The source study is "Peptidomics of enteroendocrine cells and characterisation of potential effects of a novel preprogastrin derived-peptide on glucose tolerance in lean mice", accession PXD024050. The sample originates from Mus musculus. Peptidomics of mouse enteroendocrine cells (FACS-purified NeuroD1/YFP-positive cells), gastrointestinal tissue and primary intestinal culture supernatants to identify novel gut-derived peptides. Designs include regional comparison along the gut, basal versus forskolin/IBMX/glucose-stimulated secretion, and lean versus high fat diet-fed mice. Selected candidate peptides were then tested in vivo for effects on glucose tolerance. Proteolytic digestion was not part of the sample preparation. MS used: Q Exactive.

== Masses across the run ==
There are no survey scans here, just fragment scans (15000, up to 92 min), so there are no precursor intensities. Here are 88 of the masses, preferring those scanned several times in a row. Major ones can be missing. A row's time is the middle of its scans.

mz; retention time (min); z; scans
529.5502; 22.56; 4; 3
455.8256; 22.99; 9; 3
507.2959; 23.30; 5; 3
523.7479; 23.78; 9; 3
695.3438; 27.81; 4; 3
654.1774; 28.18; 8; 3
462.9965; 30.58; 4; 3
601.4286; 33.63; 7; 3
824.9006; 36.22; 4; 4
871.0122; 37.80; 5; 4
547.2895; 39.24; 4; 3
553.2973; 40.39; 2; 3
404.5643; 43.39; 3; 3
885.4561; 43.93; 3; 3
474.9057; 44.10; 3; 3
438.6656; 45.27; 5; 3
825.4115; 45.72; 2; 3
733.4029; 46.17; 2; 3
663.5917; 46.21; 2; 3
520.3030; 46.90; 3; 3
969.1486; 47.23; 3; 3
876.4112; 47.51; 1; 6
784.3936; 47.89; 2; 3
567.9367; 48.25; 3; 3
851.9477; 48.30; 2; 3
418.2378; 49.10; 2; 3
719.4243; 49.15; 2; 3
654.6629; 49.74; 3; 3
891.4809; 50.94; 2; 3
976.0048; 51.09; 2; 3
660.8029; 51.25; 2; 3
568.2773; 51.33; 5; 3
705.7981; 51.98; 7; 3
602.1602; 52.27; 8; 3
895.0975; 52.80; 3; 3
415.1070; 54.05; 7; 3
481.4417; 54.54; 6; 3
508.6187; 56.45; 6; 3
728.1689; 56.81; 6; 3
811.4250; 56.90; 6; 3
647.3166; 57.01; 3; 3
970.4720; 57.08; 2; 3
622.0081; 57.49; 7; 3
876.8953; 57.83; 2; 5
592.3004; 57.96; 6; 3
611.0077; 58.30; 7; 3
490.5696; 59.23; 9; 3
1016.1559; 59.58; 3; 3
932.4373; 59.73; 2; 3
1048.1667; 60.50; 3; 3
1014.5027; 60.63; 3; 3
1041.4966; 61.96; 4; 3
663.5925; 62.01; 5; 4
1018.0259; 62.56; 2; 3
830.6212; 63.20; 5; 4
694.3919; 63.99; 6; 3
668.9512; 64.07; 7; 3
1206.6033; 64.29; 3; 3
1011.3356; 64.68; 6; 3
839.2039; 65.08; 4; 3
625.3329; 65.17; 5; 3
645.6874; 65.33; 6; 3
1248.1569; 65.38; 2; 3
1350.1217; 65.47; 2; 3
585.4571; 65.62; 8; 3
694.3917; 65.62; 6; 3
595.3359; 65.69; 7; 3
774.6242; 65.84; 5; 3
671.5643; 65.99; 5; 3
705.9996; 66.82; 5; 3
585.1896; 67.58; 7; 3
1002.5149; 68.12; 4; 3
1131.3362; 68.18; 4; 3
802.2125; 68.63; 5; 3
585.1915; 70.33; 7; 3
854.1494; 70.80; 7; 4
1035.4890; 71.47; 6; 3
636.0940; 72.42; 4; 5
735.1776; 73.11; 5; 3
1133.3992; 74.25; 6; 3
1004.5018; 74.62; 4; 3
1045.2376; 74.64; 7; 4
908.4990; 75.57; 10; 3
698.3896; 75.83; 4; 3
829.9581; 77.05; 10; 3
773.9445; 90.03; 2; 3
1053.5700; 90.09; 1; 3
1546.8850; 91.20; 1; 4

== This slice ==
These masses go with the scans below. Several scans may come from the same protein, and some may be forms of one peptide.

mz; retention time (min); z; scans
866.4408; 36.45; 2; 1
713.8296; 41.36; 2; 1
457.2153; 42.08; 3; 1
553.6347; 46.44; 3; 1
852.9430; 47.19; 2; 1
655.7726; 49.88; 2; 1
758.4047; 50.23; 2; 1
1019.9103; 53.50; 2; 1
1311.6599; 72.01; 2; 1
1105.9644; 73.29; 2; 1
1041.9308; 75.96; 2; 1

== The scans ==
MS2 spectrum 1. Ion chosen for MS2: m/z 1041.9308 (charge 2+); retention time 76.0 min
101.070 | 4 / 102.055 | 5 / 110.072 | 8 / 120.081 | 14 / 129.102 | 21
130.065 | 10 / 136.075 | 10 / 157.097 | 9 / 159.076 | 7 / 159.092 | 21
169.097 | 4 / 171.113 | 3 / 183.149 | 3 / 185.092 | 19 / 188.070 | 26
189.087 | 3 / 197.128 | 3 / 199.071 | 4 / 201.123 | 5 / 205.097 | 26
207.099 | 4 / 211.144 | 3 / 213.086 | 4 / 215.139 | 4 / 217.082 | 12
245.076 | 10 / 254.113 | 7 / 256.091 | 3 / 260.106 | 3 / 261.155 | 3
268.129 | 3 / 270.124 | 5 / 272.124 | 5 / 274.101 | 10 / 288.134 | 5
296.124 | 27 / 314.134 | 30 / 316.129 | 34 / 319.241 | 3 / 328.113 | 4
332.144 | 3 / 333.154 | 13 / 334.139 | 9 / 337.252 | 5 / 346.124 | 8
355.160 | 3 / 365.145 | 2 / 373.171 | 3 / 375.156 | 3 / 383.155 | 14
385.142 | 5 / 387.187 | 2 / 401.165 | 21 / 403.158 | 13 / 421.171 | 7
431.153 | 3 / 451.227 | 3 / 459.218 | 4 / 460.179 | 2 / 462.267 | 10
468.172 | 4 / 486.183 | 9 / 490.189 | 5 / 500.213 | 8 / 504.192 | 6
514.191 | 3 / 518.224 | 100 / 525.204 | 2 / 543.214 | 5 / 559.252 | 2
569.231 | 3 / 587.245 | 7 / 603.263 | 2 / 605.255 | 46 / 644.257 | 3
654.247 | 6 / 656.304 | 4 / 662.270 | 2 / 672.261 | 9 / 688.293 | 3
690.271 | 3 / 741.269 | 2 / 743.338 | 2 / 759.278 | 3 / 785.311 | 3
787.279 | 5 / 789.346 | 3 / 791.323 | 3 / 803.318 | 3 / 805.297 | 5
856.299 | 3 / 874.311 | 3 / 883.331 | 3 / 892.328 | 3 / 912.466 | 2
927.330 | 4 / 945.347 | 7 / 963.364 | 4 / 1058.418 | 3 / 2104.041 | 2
Best match: SADETWDSAIDTWSPSEW
Confidence in the match: almost certain, 99%
Next best: nothing close
Source protein: Heterogeneous nuclear ribonucleoprotein K (Hnrnpk, P61979)
Peak identities: 205.097 is y1, 334.139 is y2, 421.171 is y3, 518.224 is y4, 605.255 is y5, 159.076 is b2, 274.101 is b3, 504.192 is b5, 690.271 is b6, 805.297 is b7, 892.328 is b8, 963.364 is b9, 316.129 is y2-H2O, 403.158 is y3-H2O, 500.213 is y4-H2O, 587.245 is y5-H2O, 256.091 is b3-H2O, 486.183 is b5-H2O, 672.261 is b6-H2O, 874.311 is b8-H2O, 945.347 is b9-H2O, 157.097 is internal SP-CO, 185.092 is internal SP, 189.087 is internal DT-CO, 199.071 is internal DT-H2O, 217.082 is internal DT, 245.076 is internal DE, 254.113 is internal SPS-H2O, 270.124 is internal TW-H2O, 272.124 is internal SPS, 288.134 is internal TW, 296.124 is internal PSE-H2O, 314.134 is internal PSE, 328.113 is internal DET-H2O, 346.124 is internal DET, 387.187 is internal DSAI, 401.165 is internal SPSE, 460.179 is internal WDSA, 490.189 is internal TWDS, 102.055 is E immonium, 159.092 is W immonium

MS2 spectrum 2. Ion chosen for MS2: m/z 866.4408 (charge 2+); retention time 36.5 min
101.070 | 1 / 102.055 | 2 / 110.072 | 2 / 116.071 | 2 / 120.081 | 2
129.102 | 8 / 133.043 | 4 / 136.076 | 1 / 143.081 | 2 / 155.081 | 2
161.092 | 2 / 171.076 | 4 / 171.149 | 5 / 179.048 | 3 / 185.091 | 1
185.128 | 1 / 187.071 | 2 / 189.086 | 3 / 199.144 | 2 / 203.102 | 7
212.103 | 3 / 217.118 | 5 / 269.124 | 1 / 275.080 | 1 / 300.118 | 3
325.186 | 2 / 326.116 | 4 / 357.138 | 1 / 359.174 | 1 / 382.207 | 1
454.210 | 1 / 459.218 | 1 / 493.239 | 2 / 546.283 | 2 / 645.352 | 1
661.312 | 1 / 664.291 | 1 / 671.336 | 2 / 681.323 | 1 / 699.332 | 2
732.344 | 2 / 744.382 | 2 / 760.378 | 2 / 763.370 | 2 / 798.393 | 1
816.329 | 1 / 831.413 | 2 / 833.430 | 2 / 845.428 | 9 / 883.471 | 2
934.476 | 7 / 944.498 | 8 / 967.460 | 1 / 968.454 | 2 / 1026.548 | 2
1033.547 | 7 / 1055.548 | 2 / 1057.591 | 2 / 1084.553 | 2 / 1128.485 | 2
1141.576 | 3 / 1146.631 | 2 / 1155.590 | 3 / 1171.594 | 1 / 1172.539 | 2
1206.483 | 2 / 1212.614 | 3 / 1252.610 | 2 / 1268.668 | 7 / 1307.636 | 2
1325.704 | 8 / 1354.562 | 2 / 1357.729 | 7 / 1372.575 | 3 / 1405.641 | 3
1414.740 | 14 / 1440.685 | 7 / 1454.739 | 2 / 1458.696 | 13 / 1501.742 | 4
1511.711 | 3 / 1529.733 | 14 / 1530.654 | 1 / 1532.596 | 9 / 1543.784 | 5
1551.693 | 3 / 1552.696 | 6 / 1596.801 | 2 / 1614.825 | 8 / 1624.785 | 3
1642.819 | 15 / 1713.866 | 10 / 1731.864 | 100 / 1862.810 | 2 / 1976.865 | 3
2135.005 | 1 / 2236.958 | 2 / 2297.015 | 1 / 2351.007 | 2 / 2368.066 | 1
Best match: STEGPNLVTRC[Carbamidomethyl]KDALA
Confidence in the match: almost certain, 99%
Next best: nothing close
Source protein: Albumin (Alb, P07724)
Peak identities: 833.430 is y7, 934.476 is y8, 1033.547 is y9, 1146.631 is y10, 1357.729 is y12, 1414.740 is y13, 1543.784 is y14, 189.086 is b2, 699.332 is b7, 798.393 is b8, 1055.548 is b10, 1458.696 is b13, 1529.733 is b14, 1642.819 is b15, 185.128 is y2-H2O, 171.076 is b2-H2O, 300.118 is b3-H2O, 357.138 is b4-H2O, 681.323 is b7-H2O, 1440.685 is b13-H2O, 1511.711 is b14-H2O, 161.092 is a2, 671.336 is a7, 1501.742 is a14, 1614.825 is a15, 1731.864 is prec, 269.124 is internal GPN, 325.186 is internal PNL, 382.207 is internal GPNL, 546.283 is internal TRC[Carbamidomethyl]K, 102.055 is E immonium, 133.043 is C(cam) immonium

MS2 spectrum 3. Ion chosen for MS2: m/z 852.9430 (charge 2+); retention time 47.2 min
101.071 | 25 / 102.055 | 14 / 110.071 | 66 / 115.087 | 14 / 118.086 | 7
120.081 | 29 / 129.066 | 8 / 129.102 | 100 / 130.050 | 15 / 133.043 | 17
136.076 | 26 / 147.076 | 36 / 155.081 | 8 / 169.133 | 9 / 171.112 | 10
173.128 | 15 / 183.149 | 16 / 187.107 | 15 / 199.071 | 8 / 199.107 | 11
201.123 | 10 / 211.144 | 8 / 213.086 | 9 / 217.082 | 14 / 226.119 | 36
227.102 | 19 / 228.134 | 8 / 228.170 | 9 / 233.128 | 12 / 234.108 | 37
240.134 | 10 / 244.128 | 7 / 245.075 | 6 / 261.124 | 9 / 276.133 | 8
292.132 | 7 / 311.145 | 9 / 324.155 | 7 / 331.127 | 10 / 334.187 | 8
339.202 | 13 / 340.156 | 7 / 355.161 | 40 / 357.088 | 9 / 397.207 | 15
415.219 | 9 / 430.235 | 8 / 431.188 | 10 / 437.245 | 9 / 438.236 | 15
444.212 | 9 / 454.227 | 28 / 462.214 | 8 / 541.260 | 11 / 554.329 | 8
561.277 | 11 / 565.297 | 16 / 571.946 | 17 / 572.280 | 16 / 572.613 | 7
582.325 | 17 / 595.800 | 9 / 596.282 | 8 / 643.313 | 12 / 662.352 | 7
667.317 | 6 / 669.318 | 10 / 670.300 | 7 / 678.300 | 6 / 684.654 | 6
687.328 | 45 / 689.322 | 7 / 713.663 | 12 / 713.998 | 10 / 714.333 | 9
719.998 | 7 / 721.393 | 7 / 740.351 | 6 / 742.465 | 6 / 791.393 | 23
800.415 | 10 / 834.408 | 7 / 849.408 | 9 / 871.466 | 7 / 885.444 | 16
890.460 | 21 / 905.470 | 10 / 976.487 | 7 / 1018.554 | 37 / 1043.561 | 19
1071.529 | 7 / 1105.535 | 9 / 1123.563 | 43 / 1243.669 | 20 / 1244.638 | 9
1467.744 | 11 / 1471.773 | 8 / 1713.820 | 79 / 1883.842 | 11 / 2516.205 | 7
Best match: KVPEQPPELPQLDSQ
Confidence in the match: almost certain, 99%
Next best: nothing close
Source protein: Nucleobindin-1 (Nucb1, Q02819)
Peak identities: 147.076 is y1, 234.108 is y2, 462.214 is y4, 687.328 is y6, 800.415 is y7, 1123.563 is y10, 228.170 is b2, 582.325 is b5, 905.470 is b8, 1018.554 is b9, 1243.669 is b11, 1471.773 is b13, 129.066 is y1-H2O, 130.050 is y1-NH3, 217.082 is y2-NH3, 331.127 is y3-H2O, 444.212 is y4-H2O, 669.318 is y6-H2O, 670.300 is y6-NH3, 211.144 is b2-NH3, 565.297 is b5-NH3, 662.352 is b6-NH3, 554.329 is a5, 324.155 is internal PPE, 339.202 is internal LPQ, 355.161 is internal PEQ, 454.227 is internal VPEQ, 541.260 is internal PQLDS, 101.071 is Q immonium, 102.055 is E immonium

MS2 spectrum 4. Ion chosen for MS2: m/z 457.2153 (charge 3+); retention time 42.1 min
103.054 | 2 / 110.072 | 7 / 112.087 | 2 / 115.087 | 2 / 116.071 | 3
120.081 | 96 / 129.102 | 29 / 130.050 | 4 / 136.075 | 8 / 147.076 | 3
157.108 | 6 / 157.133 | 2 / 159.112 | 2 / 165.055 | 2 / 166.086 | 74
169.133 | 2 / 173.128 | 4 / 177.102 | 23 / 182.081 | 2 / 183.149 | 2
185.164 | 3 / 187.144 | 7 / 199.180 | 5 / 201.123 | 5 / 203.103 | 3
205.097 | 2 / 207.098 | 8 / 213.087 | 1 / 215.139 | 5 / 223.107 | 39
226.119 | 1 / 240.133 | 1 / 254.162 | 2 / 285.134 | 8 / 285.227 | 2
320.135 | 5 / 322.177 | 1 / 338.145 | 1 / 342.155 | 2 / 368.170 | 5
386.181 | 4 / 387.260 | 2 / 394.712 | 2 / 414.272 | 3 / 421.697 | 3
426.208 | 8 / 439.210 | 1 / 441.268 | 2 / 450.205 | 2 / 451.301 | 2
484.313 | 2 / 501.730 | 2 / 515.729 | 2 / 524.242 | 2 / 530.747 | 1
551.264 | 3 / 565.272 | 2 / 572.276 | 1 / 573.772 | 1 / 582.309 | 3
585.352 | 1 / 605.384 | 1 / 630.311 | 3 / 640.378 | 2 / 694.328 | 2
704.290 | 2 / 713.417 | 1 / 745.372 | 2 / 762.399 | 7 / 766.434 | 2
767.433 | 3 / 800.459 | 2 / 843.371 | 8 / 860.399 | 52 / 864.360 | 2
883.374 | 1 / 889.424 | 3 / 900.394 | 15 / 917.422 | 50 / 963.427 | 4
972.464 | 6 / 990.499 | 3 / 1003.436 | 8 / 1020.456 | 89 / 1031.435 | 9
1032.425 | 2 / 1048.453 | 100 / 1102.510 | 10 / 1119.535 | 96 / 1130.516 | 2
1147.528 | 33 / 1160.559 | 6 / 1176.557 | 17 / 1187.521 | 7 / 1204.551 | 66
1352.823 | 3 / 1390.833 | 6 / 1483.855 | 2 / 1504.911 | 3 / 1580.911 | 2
Best match: RPGDRYDGMVGF
Confidence in the match: almost certain, 99%
Next best: nothing close
Source protein: Heterogeneous nuclear ribonucleoprotein K (Hnrnpk, P61979)
Peak identities: 166.086 is y1, 223.107 is y2, 322.177 is y3, 254.162 is b2, 426.208 is b4, 582.309 is b5, 745.372 is b6, 860.399 is b7, 917.422 is b8, 1048.453 is b9, 1147.528 is b10, 1204.551 is b11, 205.097 is b4-NH3++, 843.371 is b7-NH3, 421.697 is b7-H2O++, 900.394 is b8-NH3, 450.205 is b8-H2O++, 1031.435 is b9-NH3, 515.729 is b9-H2O++, 1187.521 is b11-NH3, 889.424 is a8, 1119.535 is a10, 1176.557 is a11, 112.087 is R-NH3 immonium, 120.081 is F immonium, 136.075 is Y immonium

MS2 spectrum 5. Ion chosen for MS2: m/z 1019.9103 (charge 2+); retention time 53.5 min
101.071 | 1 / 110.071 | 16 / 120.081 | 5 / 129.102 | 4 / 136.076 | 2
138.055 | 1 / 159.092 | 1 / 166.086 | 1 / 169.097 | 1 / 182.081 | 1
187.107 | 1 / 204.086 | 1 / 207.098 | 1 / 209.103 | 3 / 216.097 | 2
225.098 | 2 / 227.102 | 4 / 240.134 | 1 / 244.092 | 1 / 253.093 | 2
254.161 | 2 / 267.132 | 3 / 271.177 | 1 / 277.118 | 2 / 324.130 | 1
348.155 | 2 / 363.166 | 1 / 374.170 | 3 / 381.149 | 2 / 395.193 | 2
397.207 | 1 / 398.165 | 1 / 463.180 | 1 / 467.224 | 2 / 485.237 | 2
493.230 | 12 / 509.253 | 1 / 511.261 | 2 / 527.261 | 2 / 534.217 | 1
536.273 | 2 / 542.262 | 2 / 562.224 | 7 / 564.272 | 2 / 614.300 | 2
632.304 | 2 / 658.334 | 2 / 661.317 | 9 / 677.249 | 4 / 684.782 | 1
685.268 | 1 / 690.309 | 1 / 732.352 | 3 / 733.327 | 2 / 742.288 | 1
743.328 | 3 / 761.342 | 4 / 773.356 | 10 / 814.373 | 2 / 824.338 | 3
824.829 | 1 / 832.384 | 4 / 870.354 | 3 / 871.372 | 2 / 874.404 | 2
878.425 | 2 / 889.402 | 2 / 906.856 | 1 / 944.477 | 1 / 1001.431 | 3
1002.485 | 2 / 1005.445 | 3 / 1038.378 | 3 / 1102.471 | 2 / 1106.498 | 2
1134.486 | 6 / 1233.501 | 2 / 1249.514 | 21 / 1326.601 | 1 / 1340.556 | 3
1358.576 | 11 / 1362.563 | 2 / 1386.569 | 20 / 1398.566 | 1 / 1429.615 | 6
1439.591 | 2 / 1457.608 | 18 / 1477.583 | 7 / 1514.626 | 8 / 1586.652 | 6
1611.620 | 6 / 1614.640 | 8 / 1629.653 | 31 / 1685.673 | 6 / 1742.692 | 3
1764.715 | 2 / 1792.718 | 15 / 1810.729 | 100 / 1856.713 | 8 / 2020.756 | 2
Best match: [Acetyl]-ADPRQEFDTMEDHAGDY
Confidence in the match: almost certain, 99%
Next best: nothing close
Source protein: Microtubule-associated protein tau (Mapt, P10637)
Peak identities: 182.081 is y1, 562.224 is y5, 677.249 is y6, 1038.378 is y9, 1810.729 is y15, 1001.431 is b8, 1102.471 is b9, 1233.501 is b10, 1362.563 is b11, 1477.583 is b12, 1614.640 is b13, 1685.673 is b14, 1742.692 is b15, 1792.718 is y15-H2O, 1586.652 is a13, 244.092 is internal AGD, 324.130 is internal DHA, 381.149 is internal DHAG, 511.261 is internal PRQE, 773.356 is internal PRQEFD, 101.071 is Q immonium, 110.071 is H immonium, 120.081 is F immonium, 136.076 is Y immonium

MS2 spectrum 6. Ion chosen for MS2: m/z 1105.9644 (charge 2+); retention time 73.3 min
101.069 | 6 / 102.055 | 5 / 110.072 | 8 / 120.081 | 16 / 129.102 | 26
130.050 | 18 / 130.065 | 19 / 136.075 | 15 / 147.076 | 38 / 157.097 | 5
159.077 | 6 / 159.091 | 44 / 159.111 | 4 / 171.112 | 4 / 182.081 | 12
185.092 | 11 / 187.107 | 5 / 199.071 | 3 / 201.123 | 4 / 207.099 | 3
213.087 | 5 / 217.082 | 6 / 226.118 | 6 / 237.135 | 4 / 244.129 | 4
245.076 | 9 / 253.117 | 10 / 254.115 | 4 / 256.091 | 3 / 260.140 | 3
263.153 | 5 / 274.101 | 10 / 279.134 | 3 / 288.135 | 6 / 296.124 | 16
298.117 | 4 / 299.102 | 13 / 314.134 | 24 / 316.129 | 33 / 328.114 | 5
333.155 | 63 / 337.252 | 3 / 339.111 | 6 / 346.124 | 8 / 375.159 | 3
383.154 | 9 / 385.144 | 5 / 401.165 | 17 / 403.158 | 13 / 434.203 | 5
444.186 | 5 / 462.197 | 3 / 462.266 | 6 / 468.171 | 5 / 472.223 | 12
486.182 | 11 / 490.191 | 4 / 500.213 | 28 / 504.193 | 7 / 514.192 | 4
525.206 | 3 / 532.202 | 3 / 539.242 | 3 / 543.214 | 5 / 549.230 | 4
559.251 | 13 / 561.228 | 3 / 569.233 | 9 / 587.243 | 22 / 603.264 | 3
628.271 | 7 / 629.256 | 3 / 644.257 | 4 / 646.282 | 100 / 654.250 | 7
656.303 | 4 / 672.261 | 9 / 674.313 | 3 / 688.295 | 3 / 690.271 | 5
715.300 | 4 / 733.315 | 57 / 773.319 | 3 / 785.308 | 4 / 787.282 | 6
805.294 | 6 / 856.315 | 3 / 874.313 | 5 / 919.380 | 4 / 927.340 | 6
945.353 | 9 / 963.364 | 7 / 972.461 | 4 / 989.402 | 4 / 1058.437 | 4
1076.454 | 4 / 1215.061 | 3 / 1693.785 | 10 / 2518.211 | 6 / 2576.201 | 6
Relative to scan 1, the neutral mass is about 128.07 Da heavier. Recurring here: that scan's b2, b3, b5, b6, b7 and b9. Shifted by that mass: that scan's y1 to 333.155 (y2 here), y2 to 462.197 (y3 here), y3 to 549.230 (y4 here), y4 to 646.282 (y5 here), y5 to 733.315 (y6 here).
Best match: SADETWDSAIDTWSPSEWQ
Confidence in the match: almost certain, 99%
Next best: nothing close
Source protein: Heterogeneous nuclear ribonucleoprotein K (Hnrnpk, P61979)
Peak identities: 147.076 is y1, 333.155 is y2, 462.197 is y3, 549.230 is y4, 646.282 is y5, 733.315 is y6, 159.077 is b2, 274.101 is b3, 504.193 is b5, 690.271 is b6, 805.294 is b7, 963.364 is b9, 1076.454 is b10, 130.050 is y1-NH3, 316.129 is y2-NH3, 444.186 is y3-H2O, 532.202 is y4-NH3, 628.271 is y5-H2O, 629.256 is y5-NH3, 715.300 is y6-H2O, 256.091 is b3-H2O, 486.182 is b5-H2O, 672.261 is b6-H2O, 787.282 is b7-H2O, 874.313 is b8-H2O, 945.353 is b9-H2O, 1058.437 is b10-H2O, 157.097 is internal SP-CO, 185.092 is internal SP, 199.071 is internal DT-H2O, 217.082 is internal DT, 245.076 is internal DE, 260.140 is internal TW-CO, 288.135 is internal TW, 296.124 is internal PSE-H2O, 314.134 is internal PSE, 328.114 is internal DET-H2O, 346.124 is internal DET, 401.165 is internal SPSE, 403.158 is internal TWD, 490.191 is internal TWDS, 500.213 is internal PSEW, 101.069 is Q immonium, 102.055 is E immonium, 159.091 is W immonium

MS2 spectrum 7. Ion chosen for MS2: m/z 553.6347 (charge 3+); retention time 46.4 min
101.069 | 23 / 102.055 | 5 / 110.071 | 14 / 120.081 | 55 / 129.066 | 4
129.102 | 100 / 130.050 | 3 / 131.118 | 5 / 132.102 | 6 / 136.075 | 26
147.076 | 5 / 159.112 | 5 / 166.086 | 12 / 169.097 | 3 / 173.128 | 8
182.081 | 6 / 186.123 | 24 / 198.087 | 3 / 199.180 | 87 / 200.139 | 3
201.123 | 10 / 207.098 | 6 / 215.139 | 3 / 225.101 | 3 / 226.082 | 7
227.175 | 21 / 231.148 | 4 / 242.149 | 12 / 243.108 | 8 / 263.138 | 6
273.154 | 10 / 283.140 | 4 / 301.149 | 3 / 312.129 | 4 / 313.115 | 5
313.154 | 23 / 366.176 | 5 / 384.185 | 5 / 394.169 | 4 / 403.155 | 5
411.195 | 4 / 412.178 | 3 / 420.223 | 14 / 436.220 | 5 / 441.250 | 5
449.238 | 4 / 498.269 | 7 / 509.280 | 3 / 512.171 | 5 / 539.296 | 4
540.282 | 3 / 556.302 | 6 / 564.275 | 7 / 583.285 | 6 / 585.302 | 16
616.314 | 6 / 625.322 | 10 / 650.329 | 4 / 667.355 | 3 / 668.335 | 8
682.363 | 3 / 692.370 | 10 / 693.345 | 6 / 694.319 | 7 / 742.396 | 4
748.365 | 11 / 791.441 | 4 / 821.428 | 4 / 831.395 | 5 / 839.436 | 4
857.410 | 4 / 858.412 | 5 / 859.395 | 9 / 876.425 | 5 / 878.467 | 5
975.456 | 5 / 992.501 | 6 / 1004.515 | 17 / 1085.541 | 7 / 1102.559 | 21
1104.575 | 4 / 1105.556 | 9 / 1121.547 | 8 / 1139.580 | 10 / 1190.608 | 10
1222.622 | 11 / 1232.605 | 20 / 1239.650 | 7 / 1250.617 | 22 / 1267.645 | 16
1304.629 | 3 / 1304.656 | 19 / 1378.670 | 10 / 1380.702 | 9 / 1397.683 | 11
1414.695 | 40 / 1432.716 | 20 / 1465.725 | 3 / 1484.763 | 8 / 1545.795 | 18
Best match: LLQNSVKQYSGKFF
Confidence in the match: almost certain, 99%
Next best: nothing close
Source protein: Heterogeneous nuclear ribonucleoprotein K (Hnrnpk, P61979)
Peak identities: 166.086 is y1, 313.154 is y2, 441.250 is y3, 498.269 is y4, 585.302 is y5, 748.365 is y6, 876.425 is y7, 1004.515 is y8, 1190.608 is y10, 1304.656 is y11, 1432.716 is y12, 1545.795 is y13, 227.175 is b2, 556.302 is b5, 366.176 is y6-NH3++, 858.412 is y7-H2O, 859.395 is y7-NH3, 1414.695 is y12-H2O, 199.180 is a2, 273.154 is internal SGK, 283.140 is internal NSV-H2O, 301.149 is internal NSV, 420.223 is internal KQY, 436.220 is internal YSGK, 101.069 is Q immonium, 120.081 is F immonium, 136.075 is Y immonium

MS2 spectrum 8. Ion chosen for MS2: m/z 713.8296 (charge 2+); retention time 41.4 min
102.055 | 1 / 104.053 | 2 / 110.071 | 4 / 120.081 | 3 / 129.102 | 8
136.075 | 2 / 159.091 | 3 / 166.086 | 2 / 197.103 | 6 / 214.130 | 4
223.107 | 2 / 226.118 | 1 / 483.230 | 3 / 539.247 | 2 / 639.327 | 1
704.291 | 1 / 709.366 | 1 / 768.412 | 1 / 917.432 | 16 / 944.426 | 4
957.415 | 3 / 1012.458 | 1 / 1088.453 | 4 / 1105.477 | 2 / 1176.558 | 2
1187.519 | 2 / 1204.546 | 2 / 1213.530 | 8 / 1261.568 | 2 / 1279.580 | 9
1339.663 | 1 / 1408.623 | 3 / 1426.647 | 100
Compared with scan 4, the neutral mass is about 57.02 Da heavier. The peaks in common include scan 4's y1 and y2. Shifted by that mass: that scan's b4 to 483.230 (b5 here), b5 to 639.327 (b6 here), b9 to 1105.477 (b10 here), b10 to 1204.546 (b11 here), b11 to 1261.568 (b12 here).
Best match: GRPGDRYDGMVGF
Confidence in the match: almost certain, 99%
Next best: nothing close
Source protein: Heterogeneous nuclear ribonucleoprotein K (Hnrnpk, P61979)
Peak identities: 166.086 is y1, 223.107 is y2, 944.426 is y8, 1213.530 is y11, 214.130 is b2, 483.230 is b5, 639.327 is b6, 1105.477 is b10, 1204.546 is b11, 1261.568 is b12, 197.103 is b2-NH3, 957.415 is b9-NH3, 1088.453 is b10-NH3, 1187.519 is b11-NH3, 1176.558 is a11, 1426.647 is prec, 104.053 is M immonium, 120.081 is F immonium, 136.075 is Y immonium

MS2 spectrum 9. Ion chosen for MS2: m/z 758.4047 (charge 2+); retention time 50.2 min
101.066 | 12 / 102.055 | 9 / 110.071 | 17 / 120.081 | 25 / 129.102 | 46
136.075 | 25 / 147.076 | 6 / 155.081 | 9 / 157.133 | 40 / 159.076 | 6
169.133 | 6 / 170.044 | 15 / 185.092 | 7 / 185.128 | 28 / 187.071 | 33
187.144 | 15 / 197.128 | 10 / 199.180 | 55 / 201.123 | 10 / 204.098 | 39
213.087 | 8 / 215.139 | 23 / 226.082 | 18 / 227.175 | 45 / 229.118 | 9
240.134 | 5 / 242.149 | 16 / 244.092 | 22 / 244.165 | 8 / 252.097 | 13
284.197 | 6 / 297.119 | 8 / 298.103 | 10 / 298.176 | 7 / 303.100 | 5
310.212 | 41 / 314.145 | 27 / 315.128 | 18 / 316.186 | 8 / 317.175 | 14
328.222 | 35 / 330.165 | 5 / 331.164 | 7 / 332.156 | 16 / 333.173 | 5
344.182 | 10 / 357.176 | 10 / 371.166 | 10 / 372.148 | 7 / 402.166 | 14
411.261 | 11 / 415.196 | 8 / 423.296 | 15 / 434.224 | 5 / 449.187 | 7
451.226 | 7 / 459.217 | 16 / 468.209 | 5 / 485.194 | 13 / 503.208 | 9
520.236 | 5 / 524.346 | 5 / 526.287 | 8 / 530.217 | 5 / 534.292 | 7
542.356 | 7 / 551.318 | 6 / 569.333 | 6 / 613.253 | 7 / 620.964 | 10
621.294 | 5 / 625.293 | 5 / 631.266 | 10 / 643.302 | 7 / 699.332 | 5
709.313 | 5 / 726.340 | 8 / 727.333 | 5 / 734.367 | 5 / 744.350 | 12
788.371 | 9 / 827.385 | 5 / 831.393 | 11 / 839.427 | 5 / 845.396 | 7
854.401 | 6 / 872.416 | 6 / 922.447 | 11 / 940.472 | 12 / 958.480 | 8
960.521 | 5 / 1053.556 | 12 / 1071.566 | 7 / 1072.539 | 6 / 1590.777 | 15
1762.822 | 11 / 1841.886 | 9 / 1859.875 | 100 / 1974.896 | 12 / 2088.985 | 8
Best match: IITITGTQDQIQNA
Confidence in the match: highly likely, 90%
Next best: nothing close
Source protein: Heterogeneous nuclear ribonucleoprotein K (Hnrnpk, P61979)
Peak identities: 204.098 is y2, 332.156 is y3, 227.175 is b2, 328.222 is b3, 542.356 is b5, 1071.566 is b10, 187.071 is y2-NH3, 314.145 is y3-H2O, 315.128 is y3-NH3, 310.212 is b3-H2O, 423.296 is b4-H2O, 524.346 is b5-H2O, 1053.556 is b10-H2O, 199.180 is a2, 298.176 is internal TIT-H2O, 316.186 is internal TIT, 357.176 is internal DQI, 372.148 is internal QDQ

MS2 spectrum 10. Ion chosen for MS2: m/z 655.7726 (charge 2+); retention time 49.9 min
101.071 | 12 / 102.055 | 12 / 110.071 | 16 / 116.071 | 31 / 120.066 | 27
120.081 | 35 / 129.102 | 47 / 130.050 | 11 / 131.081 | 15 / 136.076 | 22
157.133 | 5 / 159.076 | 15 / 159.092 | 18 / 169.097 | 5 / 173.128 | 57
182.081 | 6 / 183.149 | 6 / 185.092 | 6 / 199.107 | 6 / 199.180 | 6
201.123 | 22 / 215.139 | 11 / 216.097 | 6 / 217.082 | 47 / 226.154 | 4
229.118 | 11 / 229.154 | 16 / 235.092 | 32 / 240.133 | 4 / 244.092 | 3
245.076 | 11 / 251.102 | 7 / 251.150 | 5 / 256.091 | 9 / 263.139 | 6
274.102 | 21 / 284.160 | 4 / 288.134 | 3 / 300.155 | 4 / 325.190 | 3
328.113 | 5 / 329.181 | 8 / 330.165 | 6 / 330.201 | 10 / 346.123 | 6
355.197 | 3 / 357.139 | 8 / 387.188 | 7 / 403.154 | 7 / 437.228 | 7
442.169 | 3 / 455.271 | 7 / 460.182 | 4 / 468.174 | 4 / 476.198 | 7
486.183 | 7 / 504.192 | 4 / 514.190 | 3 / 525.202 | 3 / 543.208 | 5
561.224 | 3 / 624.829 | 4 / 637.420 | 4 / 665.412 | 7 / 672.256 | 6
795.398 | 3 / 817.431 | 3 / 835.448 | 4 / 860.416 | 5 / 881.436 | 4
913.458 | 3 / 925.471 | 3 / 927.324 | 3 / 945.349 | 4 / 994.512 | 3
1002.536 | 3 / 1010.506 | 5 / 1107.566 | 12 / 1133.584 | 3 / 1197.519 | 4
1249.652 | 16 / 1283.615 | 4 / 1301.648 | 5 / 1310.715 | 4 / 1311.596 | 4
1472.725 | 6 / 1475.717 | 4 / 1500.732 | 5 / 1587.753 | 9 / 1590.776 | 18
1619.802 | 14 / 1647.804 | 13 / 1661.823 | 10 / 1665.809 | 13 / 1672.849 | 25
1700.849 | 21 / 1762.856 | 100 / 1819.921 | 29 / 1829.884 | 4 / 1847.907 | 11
Relative to scan 1, the neutral mass is about 772.32 Da lighter. Recurring here: scan 1's b2, b3 and b5.
Best match: SADETWDSAIDT
Confidence in the match: almost certain, 98%
Next best: nothing close
Source protein: Heterogeneous nuclear ribonucleoprotein K (Hnrnpk, P61979)
Peak identities: 120.066 is y1, 235.092 is y2, 159.076 is b2, 274.102 is b3, 504.192 is b5, 102.055 is y1-H2O, 217.082 is y2-H2O, 330.165 is y3-H2O, 256.091 is b3-H2O, 486.183 is b5-H2O, 672.256 is b6-H2O, 945.349 is b9-H2O, 131.081 is a2, 476.198 is a5, 300.155 is internal AID, 328.113 is internal DET-H2O, 346.123 is internal DET, 387.188 is internal DSAI, 460.182 is internal WDSA, 159.092 is W immonium

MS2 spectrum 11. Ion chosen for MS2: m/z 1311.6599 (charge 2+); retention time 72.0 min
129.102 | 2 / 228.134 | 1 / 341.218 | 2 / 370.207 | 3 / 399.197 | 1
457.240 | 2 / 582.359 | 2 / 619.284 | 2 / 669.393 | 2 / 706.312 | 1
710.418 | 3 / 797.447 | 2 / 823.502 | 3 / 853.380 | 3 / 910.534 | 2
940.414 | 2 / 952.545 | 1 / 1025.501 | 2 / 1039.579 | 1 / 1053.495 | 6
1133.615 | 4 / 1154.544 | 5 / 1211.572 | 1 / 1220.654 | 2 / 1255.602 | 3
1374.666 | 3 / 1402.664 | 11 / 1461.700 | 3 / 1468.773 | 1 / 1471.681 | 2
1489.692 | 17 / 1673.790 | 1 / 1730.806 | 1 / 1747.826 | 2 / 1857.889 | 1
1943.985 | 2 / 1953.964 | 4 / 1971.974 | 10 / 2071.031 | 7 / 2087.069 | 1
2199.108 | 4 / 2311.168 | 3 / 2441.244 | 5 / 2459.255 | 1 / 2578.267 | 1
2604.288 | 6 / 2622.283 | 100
Best match: [Acetyl]-AERGYSFSLTTFSPSGKLVQIEY
Confidence in the match: almost certain, 99%
Next best: nothing close
Source protein: Proteasome subunit alpha type-2 (Psma2, P49722)
Peak identities: 1133.615 is y10, 1220.654 is y11, 1468.773 is y13, 399.197 is b3, 619.284 is b5, 706.312 is b6, 853.380 is b7, 940.414 is b8, 1053.495 is b9, 1154.544 is b10, 1255.602 is b11, 1402.664 is b12, 1489.692 is b13, 1673.790 is b15, 1730.806 is b16, 1971.974 is b18, 2071.031 is b19, 2199.108 is b20, 2441.244 is b22, 1471.681 is b13-H2O, 1953.964 is b18-H2O, 1025.501 is a9, 1374.666 is a12, 1461.700 is a13, 1943.985 is a18, 341.218 is internal LVQ, 370.207 is internal PSGK, 582.359 is internal PSGKLV

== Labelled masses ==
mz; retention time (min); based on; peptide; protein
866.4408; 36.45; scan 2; STEGPNLVTRC[Carbamidomethyl]KDALA; Alb
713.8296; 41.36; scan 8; GRPGDRYDGMVGF; Hnrnpk
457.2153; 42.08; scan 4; RPGDRYDGMVGF; Hnrnpk
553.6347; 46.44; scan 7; LLQNSVKQYSGKFF; Hnrnpk
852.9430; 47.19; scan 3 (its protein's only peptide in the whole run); KVPEQPPELPQLDSQ; Nucb1 (rests on one peptide)
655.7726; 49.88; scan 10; SADETWDSAIDT; Hnrnpk
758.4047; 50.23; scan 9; IITITGTQDQIQNA; Hnrnpk
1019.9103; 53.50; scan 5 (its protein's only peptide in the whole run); [Acetyl]-ADPRQEFDTMEDHAGDY; Mapt (rests on one peptide)
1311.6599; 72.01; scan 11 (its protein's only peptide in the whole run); [Acetyl]-AERGYSFSLTTFSPSGKLVQIEY; Psma2 (rests on one peptide)
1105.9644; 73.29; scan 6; SADETWDSAIDTWSPSEWQ; Hnrnpk
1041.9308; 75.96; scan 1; SADETWDSAIDTWSPSEW; Hnrnpk

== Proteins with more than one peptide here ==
- Scans 1, 4, 6, 7, 8, 9 and 10: 7 peptides of Heterogeneous nuclear ribonucleoprotein K (Hnrnpk, P61979). These scans cover residues 327-358, 434-447 and 450-463 of its 463 residues.